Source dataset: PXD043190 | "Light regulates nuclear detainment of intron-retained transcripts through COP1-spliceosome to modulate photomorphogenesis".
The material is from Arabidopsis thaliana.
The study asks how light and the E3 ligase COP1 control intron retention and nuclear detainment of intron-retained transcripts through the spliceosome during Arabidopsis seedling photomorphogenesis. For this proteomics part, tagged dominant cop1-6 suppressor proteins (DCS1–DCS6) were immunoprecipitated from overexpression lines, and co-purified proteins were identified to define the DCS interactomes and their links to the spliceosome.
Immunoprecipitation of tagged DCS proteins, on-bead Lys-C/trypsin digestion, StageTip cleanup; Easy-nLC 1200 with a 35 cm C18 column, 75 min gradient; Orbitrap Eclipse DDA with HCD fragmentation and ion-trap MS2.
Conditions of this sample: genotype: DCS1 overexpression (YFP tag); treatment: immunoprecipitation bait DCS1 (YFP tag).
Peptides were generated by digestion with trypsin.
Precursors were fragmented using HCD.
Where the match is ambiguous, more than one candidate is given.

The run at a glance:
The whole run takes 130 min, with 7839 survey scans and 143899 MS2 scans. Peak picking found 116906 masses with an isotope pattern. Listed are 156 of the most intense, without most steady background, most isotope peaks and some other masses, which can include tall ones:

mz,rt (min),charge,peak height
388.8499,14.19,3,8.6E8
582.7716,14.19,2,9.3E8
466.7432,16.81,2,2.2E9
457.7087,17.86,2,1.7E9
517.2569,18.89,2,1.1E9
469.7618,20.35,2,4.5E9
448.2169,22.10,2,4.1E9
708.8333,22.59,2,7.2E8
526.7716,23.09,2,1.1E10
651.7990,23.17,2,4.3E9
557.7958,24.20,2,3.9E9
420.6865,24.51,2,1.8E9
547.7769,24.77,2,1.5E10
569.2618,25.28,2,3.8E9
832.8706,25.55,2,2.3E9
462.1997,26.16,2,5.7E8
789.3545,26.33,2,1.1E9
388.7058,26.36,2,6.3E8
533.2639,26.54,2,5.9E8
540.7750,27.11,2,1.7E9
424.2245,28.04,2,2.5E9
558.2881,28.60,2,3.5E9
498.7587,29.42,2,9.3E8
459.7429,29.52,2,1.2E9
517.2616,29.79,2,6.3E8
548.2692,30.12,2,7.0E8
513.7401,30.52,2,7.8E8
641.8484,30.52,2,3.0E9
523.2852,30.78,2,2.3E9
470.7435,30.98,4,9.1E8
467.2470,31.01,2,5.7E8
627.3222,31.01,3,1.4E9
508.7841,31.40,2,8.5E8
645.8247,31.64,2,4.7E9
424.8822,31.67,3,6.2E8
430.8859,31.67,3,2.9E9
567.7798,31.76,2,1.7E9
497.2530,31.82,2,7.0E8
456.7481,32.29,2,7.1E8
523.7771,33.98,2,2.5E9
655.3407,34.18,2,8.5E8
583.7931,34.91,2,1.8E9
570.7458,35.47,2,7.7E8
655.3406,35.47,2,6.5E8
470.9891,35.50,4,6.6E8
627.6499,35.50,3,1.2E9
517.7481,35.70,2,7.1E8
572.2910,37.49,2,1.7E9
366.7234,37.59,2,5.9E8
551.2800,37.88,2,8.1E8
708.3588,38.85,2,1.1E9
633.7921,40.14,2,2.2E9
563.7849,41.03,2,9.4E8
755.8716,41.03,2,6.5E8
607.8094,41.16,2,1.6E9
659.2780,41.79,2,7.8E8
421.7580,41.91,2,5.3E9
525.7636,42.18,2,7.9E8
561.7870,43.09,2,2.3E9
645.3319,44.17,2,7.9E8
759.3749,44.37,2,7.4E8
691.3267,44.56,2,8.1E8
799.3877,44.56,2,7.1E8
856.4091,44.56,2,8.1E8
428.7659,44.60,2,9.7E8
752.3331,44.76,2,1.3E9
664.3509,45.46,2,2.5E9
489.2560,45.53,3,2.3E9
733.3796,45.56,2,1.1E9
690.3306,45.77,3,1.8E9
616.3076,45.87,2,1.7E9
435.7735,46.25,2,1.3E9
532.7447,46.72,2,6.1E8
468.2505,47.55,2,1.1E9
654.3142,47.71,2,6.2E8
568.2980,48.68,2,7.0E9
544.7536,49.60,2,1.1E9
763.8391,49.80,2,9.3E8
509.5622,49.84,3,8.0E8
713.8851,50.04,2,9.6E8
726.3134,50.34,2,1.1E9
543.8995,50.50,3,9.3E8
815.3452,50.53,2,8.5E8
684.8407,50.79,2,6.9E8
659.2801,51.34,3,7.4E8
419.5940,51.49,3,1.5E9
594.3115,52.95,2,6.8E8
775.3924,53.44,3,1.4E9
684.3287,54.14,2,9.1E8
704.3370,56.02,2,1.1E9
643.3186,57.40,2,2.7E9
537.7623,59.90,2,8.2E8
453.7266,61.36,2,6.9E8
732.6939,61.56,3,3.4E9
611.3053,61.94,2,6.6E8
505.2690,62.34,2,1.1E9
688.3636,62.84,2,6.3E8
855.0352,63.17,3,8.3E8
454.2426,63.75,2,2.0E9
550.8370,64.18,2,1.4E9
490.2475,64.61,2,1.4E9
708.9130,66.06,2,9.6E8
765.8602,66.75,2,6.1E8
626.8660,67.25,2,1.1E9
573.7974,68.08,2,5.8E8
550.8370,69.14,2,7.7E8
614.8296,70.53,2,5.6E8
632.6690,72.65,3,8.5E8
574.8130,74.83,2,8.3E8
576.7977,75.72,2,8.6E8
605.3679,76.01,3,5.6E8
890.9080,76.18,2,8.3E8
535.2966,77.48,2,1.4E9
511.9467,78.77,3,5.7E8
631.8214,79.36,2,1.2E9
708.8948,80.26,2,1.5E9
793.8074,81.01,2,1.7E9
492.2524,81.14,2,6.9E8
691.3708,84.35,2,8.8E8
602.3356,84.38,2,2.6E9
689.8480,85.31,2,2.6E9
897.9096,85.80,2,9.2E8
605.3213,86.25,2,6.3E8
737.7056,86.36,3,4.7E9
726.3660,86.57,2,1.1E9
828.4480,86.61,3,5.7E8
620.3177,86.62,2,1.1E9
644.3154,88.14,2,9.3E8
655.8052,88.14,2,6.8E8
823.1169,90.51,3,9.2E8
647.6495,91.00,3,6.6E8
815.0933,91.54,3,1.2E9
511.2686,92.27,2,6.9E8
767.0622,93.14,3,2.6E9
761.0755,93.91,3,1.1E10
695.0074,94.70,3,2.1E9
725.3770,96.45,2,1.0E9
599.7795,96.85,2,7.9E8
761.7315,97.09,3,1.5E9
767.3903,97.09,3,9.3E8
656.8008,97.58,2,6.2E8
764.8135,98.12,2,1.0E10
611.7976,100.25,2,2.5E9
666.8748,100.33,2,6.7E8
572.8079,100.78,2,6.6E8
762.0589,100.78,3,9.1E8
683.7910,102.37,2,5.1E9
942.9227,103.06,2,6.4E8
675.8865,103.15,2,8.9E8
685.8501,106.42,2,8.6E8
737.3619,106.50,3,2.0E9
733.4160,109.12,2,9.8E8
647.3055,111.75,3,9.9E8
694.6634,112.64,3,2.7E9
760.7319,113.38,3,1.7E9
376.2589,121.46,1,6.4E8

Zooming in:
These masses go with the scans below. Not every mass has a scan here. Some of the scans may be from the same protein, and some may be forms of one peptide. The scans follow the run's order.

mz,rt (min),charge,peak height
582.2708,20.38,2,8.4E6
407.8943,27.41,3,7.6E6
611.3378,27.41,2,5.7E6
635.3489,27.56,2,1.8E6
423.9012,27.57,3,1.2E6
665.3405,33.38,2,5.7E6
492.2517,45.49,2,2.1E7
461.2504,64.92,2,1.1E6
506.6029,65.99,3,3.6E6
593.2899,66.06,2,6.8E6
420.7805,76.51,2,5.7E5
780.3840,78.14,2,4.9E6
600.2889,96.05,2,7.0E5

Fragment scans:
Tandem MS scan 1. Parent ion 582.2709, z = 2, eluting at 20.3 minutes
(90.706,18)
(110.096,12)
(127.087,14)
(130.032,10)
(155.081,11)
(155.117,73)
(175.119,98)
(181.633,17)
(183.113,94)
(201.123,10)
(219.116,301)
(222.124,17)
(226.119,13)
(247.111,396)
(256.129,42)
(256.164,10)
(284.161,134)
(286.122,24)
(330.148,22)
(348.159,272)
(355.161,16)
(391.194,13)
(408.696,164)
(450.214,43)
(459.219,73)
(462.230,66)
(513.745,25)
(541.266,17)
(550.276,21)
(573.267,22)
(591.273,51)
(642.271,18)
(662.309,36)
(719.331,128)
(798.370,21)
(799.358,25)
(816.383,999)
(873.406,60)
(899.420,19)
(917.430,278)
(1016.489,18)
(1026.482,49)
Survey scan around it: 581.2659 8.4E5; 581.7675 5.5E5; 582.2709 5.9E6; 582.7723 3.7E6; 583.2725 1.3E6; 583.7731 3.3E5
Candidate: M(+15.99)VTPGAEATDR
Confidence: very high, 99%
Source protein: Fructose-bisphosphate aldolase 1, chloroplastic (FBA1, Q9SJU4)
Fragment annotation: 127.087 is internal PG-CO, 155.081 is internal PG, 175.119 is y1, 183.113 is b2-CH4SO, 201.123 is internal VT, 219.116 is a2, 226.119 is internal PGA, 247.111 is b2, 256.129 is internal TPG, 284.161 is b3-CH4SO, 330.148 is b3-H2O, 348.159 is b3, 355.161 is internal PGAE, 391.194 is y3, 408.696 is y8++, 450.214 is y9-H2O++, 459.219 is y9++, 462.230 is y4, 550.276 is prec-CH4SO++, 573.267 is b6, 591.273 is y5, 662.309 is y6, 719.331 is y7, 798.370 is y8-H2O, 799.358 is y8-NH3, 816.383 is y8, 899.420 is y9-H2O, 917.430 is y9

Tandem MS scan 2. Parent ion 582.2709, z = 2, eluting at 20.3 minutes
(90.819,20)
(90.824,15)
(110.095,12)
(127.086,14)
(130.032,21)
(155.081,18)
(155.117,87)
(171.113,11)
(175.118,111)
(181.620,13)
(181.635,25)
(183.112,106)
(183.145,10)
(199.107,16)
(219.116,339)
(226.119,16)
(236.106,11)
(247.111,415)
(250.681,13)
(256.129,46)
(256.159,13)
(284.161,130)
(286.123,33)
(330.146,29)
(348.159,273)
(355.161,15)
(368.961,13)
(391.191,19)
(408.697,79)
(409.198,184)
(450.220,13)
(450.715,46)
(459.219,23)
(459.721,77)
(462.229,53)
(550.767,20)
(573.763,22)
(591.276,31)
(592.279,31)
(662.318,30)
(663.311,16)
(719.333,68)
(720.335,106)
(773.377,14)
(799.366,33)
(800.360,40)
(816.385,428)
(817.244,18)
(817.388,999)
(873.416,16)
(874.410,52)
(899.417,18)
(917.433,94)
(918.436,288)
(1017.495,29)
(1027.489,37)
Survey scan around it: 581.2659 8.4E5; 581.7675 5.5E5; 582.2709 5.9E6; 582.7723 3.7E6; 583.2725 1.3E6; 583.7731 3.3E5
The same precursor as scan 1 and at about the same time. Shared peaks include scan 1's y4, y5, y6, y7, y8, y8++, y9 and y9++.
Candidate: M(+15.99)VTPGAEATDR
Confidence: very high, 99%
Source protein: Fructose-bisphosphate aldolase 1, chloroplastic (FBA1, Q9SJU4)
Fragment annotation: 127.086 is internal PG-CO, 155.081 is internal PG, 171.113 is internal TP-CO, 175.118 is y1, 183.112 is b2-CH4SO, 199.107 is internal TP, 219.116 is a2, 226.119 is internal PGA, 247.111 is b2, 256.129 is internal TPG, 284.161 is b3-CH4SO, 330.146 is b3-H2O, 348.159 is b3, 355.161 is internal PGAE, 391.191 is y3, 408.697 is y8++, 450.220 is y9-H2O++, 459.219 is y9++, 462.229 is y4, 573.763 is prec-NH3++, 591.276 is y5, 662.318 is y6, 719.333 is y7, 799.366 is y8-NH3, 816.385 is y8, 899.417 is y9-H2O, 917.433 is y9

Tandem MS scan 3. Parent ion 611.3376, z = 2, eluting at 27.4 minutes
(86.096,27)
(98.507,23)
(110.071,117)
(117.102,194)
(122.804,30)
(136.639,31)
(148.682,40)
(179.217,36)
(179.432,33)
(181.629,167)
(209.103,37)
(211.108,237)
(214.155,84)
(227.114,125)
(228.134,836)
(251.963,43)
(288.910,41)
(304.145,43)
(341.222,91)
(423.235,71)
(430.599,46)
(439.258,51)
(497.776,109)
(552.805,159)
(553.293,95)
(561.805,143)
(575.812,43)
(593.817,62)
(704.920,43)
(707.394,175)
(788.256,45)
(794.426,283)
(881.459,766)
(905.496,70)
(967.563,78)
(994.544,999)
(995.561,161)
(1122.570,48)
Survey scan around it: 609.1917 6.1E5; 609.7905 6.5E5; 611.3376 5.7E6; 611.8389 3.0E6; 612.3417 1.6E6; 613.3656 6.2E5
Candidate: VQLSSGARPVHA
Confidence: very high, 99%
Source protein: 1-deoxy-D-xylulose 5-phosphate reductoisomerase, chloroplastic (DXR, Q9XFS9)
Fragment annotation: 86.096 is imm L/I, 110.071 is imm H, 209.103 is y2-H2O, 211.108 is b2-NH3, 227.114 is y2, 228.134 is b2, 341.222 is b3, 423.235 is y4, 497.776 is y10++, 553.293 is y11-NH3++, 561.805 is y11++, 707.394 is y7, 794.426 is y8, 881.459 is y9, 967.563 is a10, 994.544 is y10, 995.561 is b10

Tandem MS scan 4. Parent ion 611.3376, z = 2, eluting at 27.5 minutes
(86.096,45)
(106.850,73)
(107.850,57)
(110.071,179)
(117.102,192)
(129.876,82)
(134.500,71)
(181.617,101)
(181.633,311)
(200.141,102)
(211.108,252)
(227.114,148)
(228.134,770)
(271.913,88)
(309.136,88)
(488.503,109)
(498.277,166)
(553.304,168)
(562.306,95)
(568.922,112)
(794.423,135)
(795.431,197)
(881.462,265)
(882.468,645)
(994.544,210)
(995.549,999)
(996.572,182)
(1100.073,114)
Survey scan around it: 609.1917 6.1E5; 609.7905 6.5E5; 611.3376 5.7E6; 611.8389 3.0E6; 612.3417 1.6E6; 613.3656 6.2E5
The same precursor as scan 3 and at about the same time. Recurring here: that scan's b2, b10, y2, y8, y9 and y10.
Candidate: VQLSSGARPVHA
Confidence: high, 85%
Source protein: 1-deoxy-D-xylulose 5-phosphate reductoisomerase, chloroplastic (DXR, Q9XFS9)
Fragment annotation: 86.096 is imm L/I, 110.071 is imm H, 200.141 is a2, 211.108 is b2-NH3, 227.114 is y2, 228.134 is b2, 498.277 is b10++, 562.306 is y5-NH3, 794.423 is y8, 881.462 is y9, 994.544 is y10, 995.549 is b10

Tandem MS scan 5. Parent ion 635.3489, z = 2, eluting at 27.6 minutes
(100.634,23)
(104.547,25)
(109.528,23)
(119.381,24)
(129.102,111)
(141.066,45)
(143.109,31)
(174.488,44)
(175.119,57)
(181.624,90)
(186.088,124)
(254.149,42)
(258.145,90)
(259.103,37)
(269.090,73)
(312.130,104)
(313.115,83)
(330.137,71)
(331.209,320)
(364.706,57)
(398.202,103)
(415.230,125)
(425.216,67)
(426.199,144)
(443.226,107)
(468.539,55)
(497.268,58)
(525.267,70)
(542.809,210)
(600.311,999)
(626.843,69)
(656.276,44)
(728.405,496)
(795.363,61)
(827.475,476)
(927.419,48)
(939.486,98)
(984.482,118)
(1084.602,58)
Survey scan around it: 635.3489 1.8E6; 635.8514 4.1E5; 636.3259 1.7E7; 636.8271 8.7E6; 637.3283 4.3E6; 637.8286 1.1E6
Candidate: ANSGLVKPGDVGR
Confidence: very high, 99%
Source protein: Protein CHLORORESPIRATORY REDUCTION 42, chloroplastic (CRR42, F4K6X0)
Fragment annotation: 175.119 is y1, 186.088 is b2, 258.145 is internal SGL, 259.103 is internal NSG, 312.130 is b4-H2O, 313.115 is b4-NH3, 330.137 is b4, 331.209 is y3, 364.706 is y7++, 398.202 is internal KPGD, 415.230 is a5, 425.216 is b5-H2O, 426.199 is b5-NH3, 443.226 is b5, 525.267 is b6-NH3, 542.809 is y11++, 600.311 is y6, 626.843 is prec-NH3++, 728.405 is y7, 827.475 is y8, 939.486 is b10, 1084.602 is y11

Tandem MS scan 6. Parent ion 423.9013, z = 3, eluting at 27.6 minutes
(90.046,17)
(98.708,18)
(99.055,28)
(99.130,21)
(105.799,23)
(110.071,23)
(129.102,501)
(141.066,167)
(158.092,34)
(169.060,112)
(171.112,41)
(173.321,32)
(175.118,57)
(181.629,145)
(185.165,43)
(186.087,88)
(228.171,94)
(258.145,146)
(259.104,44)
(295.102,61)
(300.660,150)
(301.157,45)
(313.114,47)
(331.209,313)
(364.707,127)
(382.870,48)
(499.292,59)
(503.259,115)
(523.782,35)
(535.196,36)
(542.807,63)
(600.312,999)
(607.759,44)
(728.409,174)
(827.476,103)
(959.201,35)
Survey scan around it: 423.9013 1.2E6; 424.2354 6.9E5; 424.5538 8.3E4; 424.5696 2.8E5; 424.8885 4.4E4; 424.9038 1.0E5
Same neutral mass as scan 5, in a different charge state and at about the same time. The peaks in common include scan 5's b2, y1, y3, y6, y7, y7++, y8 and y11++.
Candidate: ANSGLVKPGDVGR
Confidence: very high, 99%
Source protein: Protein CHLORORESPIRATORY REDUCTION 42, chloroplastic (CRR42, F4K6X0)
Fragment annotation: 158.092 is a2, 169.060 is b2-NH3, 171.112 is internal GL, 175.118 is y1, 186.087 is b2, 228.171 is internal VK, 258.145 is internal SGL, 259.104 is internal NSG, 300.660 is y6++, 313.114 is b4-NH3, 331.209 is y3, 364.707 is y7++, 499.292 is y10++, 503.259 is y5, 542.807 is y11++, 600.312 is y6, 728.409 is y7, 827.476 is y8

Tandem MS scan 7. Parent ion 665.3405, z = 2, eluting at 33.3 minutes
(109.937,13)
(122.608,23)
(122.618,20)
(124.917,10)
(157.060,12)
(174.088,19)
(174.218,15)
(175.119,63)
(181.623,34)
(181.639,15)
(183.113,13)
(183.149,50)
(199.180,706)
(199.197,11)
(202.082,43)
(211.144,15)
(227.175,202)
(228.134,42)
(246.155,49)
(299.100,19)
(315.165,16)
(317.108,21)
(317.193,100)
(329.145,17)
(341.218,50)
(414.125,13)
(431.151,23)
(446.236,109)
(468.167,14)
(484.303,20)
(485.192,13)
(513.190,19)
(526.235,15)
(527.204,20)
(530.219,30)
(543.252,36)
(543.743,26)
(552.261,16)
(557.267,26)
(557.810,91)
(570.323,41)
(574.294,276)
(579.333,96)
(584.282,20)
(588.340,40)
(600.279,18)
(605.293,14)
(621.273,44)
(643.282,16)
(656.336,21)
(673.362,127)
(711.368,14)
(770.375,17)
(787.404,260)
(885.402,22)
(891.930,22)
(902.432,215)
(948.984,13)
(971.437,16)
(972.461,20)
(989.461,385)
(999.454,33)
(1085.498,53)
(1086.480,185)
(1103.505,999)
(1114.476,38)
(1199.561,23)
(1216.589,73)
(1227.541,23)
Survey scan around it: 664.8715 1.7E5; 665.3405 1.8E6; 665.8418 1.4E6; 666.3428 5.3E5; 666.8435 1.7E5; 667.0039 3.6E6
Candidate: IINSDNVQEAAR
Confidence: very high, 99%
Source protein: Glucose-1-phosphate adenylyltransferase small subunit, chloroplastic (APS1, P55228)
Fragment annotation: 174.088 is internal NS-CO, 175.119 is y1, 199.180 is a2, 202.082 is internal NS, 227.175 is b2, 228.134 is internal IN, 246.155 is y2, 299.100 is internal NSD-H2O, 315.165 is internal INS, 317.108 is internal NSD, 317.193 is y3, 329.145 is internal DNV, 341.218 is b3, 431.151 is internal NSDN, 446.236 is y4, 543.252 is y10-H2O++, 543.743 is y10-NH3++, 552.261 is y10++, 557.267 is y5-NH3, 574.294 is y5, 656.336 is prec-H2O++, 673.362 is y6, 770.375 is y7-NH3, 787.404 is y7, 885.402 is y8-NH3, 902.432 is y8, 989.461 is y9, 1085.498 is y10-H2O, 1086.480 is y10-NH3, 1103.505 is y10, 1199.561 is y11-NH3, 1216.589 is y11

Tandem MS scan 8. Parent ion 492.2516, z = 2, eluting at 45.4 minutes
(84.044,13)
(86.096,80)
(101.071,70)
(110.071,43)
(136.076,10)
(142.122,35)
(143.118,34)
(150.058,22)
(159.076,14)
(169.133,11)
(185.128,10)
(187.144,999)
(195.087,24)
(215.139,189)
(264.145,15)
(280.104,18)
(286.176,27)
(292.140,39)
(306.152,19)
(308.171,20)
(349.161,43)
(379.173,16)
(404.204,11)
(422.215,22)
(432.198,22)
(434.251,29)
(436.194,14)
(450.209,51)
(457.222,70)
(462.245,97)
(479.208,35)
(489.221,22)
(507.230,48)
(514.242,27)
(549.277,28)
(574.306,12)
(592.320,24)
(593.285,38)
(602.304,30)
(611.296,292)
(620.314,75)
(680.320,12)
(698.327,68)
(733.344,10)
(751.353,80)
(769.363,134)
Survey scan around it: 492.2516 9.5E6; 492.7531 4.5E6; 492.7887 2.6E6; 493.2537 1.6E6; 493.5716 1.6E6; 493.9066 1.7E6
Candidate: TIASPGHGIM
Confidence: very high, 99%
Source protein: Fructose-bisphosphate aldolase 1, chloroplastic (FBA1, Q9SJU4)
Fragment annotation: 86.096 is imm L/I, 110.071 is imm H, 150.058 is y1, 159.076 is internal AS, 185.128 is internal IA, 187.144 is a2, 195.087 is internal GH, 215.139 is b2, 286.176 is b3, 292.140 is internal PGH, 306.152 is y6++, 308.171 is internal HGI, 349.161 is internal PGHG, 379.173 is internal SPGH, 457.222 is y4, 462.245 is internal PGHGI, 514.242 is y5, 611.296 is y6, 680.320 is y7-H2O, 698.327 is y7, 751.353 is y8-H2O, 769.363 is y8

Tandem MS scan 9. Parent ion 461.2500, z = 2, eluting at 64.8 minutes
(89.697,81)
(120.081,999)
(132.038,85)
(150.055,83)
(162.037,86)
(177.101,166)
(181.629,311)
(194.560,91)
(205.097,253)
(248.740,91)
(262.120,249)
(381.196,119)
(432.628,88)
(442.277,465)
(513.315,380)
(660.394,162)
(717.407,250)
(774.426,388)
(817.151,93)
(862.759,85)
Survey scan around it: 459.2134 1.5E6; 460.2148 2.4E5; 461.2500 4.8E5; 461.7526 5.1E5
Candidate: FGGFAPIGR
Confidence: very high, 99%
Source protein: Villin-2 (VLN2, O81644)
Fragment annotation: 120.081 is imm F, 177.101 is a2, 205.097 is b2, 262.120 is b3, 442.277 is y4, 513.315 is y5, 660.394 is y6, 717.407 is y7, 774.426 is y8

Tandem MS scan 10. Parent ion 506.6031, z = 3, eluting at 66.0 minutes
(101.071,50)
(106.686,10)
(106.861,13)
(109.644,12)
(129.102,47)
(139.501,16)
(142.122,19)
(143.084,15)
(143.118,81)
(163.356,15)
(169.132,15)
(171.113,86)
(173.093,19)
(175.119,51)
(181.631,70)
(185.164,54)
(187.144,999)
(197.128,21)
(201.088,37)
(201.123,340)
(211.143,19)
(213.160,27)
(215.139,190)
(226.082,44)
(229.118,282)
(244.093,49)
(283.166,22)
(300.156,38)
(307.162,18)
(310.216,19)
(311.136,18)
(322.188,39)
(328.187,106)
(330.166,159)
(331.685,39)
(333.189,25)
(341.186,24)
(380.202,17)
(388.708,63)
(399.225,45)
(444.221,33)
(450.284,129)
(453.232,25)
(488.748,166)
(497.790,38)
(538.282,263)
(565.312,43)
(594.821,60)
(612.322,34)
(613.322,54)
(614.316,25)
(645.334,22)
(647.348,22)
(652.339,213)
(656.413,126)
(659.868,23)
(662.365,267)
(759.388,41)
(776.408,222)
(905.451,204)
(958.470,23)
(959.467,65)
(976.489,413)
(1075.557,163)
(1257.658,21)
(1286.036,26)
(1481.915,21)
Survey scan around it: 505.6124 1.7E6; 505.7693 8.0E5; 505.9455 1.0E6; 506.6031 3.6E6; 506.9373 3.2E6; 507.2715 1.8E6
Candidate: TLDIVAENPDKFR
Confidence: very high, 99%
Source protein: 1-deoxy-D-xylulose 5-phosphate reductoisomerase, chloroplastic (DXR, Q9XFS9)
Fragment annotation: 143.118 is internal VA-CO, 171.113 is internal VA, 173.093 is internal AE-CO, 175.119 is y1, 185.164 is internal IV-CO, 187.144 is a2, 197.128 is b2-H2O, 201.088 is internal AE, 201.123 is internal LD-CO, 213.160 is internal IV, 215.139 is b2, 226.082 is internal EN-H2O, 229.118 is internal LD, 244.093 is internal EN, 300.156 is internal VAE, 322.188 is y2, 328.187 is internal DIV, 330.166 is b3, 331.685 is y5++, 341.186 is internal PDK, 388.708 is y6++, 399.225 is internal DIVA, 444.221 is y7-H2O++, 450.284 is y3, 453.232 is y7++, 488.748 is y8++, 538.282 is y9++, 565.312 is y4, 594.821 is y10++, 645.334 is y5-NH3, 652.339 is y11++, 662.365 is y5, 759.388 is y6-NH3, 776.408 is y6, 905.451 is y7, 958.470 is y8-H2O, 959.467 is y8-NH3, 976.489 is y8, 1075.557 is y9

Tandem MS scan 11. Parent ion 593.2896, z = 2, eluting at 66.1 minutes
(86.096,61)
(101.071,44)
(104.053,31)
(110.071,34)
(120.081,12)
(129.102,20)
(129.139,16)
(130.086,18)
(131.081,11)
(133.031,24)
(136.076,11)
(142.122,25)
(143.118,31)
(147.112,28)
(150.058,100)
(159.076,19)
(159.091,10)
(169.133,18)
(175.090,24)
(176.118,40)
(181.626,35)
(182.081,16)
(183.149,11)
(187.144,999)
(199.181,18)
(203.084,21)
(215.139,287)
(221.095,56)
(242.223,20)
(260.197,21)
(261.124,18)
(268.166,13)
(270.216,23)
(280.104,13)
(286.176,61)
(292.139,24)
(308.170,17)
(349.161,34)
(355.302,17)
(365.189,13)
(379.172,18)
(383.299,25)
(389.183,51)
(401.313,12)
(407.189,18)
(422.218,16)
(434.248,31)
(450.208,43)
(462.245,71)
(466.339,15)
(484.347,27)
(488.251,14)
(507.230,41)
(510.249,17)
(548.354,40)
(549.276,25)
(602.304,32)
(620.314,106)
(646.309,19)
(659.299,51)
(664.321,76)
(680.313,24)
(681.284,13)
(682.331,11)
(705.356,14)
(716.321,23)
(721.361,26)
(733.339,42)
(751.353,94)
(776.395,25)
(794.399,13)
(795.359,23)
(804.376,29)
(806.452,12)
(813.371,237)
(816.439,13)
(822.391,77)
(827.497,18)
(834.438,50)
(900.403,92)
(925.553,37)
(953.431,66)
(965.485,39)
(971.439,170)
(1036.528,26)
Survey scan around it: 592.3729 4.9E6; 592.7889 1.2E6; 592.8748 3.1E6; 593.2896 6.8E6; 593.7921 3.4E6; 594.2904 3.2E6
Against scan 8, the neutral mass is about 202.08 Da heavier. Recurring here: that scan's b2, b3 and y1. Moved by the same mass, divided by the ion's charge: scan 8's y4 to 659.299 (y6 here), y5 to 716.321 (y7 here), y6 to 813.371 (y8 here), y6++ to 407.189 (y8++ here), y7 to 900.403 (y9 here).
Candidate: TIASPGHGIMAM
Confidence: very high, 99%
Source protein: Fructose-bisphosphate aldolase 1, chloroplastic (FBA1, Q9SJU4)
Fragment annotation: 86.096 is imm L/I, 104.053 is imm M, 110.071 is imm H, 131.081 is internal AS-CO, 150.058 is y1, 159.076 is internal AS, 187.144 is a2, 203.084 is y2-H2O, 215.139 is b2, 221.095 is y2, 268.166 is b3-H2O, 286.176 is b3, 292.139 is internal PGH, 308.170 is internal HGI, 349.161 is internal PGHG, 379.172 is internal SPGH, 407.189 is y8++, 462.245 is internal PGHGI, 659.299 is y6, 716.321 is y7, 721.361 is b8, 806.452 is a9, 813.371 is y8, 816.439 is b9-H2O, 834.438 is b9, 900.403 is y9, 953.431 is y10-H2O, 965.485 is b10, 971.439 is y10, 1036.528 is b11

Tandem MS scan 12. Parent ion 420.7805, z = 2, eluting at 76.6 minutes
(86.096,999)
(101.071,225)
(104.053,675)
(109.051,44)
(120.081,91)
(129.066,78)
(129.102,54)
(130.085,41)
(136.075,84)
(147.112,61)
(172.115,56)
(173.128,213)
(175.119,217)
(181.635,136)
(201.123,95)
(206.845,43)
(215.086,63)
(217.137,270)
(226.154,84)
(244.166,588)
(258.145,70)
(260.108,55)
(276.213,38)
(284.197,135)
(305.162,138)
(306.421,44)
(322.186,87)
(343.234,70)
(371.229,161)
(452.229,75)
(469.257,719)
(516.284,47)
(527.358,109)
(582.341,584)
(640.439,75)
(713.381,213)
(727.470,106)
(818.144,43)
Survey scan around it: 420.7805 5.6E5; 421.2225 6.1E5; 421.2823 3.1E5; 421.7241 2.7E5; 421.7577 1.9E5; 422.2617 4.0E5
Candidate: LSLGIIPK
Confidence: high, 90%
Source protein: Enhanced ethylene response protein 5 (EER5, Q8GWE6)
Fragment annotation: 86.096 is imm L/I, 129.102 is y1-H2O, 130.085 is y1-NH3, 147.112 is y1, 173.128 is a2, 201.123 is b2, 226.154 is y2-H2O, 244.166 is y2, 258.145 is internal SLG, 284.197 is internal LGI, 343.234 is a4, 371.229 is b4, 527.358 is y5, 640.439 is y6, 727.470 is y7

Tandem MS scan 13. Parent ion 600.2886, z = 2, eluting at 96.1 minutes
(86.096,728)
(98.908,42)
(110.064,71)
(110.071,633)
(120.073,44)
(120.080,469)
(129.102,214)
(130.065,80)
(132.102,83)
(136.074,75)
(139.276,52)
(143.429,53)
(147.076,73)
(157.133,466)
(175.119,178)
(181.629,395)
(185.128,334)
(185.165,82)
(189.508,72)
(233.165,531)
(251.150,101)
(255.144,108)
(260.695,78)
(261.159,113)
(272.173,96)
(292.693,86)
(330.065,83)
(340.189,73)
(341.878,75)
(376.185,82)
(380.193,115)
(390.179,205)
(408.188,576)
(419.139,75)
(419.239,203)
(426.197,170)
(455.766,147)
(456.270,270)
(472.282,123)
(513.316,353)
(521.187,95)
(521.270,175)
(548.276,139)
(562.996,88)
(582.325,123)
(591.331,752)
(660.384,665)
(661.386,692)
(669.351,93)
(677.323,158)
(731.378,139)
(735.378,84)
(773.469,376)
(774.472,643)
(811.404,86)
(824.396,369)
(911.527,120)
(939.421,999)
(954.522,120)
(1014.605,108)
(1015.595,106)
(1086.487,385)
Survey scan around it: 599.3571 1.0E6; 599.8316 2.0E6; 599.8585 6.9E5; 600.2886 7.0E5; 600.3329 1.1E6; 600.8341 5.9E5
Candidate: IFDFEEFPR
Confidence: very high, 99%
Source protein: Enhanced ethylene response protein 5 (EER5, Q8GWE6)
Fragment annotation: 86.096 is imm L/I, 120.080 is imm F, 175.119 is y1, 233.165 is a2, 255.144 is y2-NH3, 261.159 is b2, 272.173 is y2, 376.185 is b3, 419.239 is y3, 521.187 is internal DFEE, 548.276 is y4, 677.323 is y5, 824.396 is y6, 939.421 is y7, 1086.487 is y8

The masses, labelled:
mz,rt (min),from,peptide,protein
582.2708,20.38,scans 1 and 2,M(+15.99)VTPGAEATDR,FBA1
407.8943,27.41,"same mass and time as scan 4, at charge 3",VQLSSGARPVHA,DXR
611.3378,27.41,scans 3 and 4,VQLSSGARPVHA,DXR
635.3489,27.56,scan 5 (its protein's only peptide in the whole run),ANSGLVKPGDVGR,CRR42 (rests on one peptide)
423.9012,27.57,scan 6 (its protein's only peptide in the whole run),ANSGLVKPGDVGR,CRR42 (rests on one peptide)
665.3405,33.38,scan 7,IINSDNVQEAAR,APS1
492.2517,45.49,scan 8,TIASPGHGIM,FBA1
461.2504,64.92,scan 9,FGGFAPIGR,VLN2
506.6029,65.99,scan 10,TLDIVAENPDKFR,DXR
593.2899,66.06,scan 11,TIASPGHGIMAM,FBA1
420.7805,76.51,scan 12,LSLGIIPK,EER5
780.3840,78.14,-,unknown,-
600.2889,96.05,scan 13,IFDFEEFPR,EER5

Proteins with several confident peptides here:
- Scans 1, 2, 8 and 11: 3 peptides of Fructose-bisphosphate aldolase 1, chloroplastic (FBA1, Q9SJU4). These scans cover residues 62-73 and 271-281 of its 399 residues.
- Scans 3, 4 and 10: 2 peptides of 1-deoxy-D-xylulose 5-phosphate reductoisomerase, chloroplastic (DXR, Q9XFS9). These scans cover residues 96-108 and 466-477 of its 477 residues.
- Scans 12 and 13: 2 peptides of Enhanced ethylene response protein 5 (EER5, Q8GWE6). These scans cover residues 204-212 and 266-273 of its 413 residues.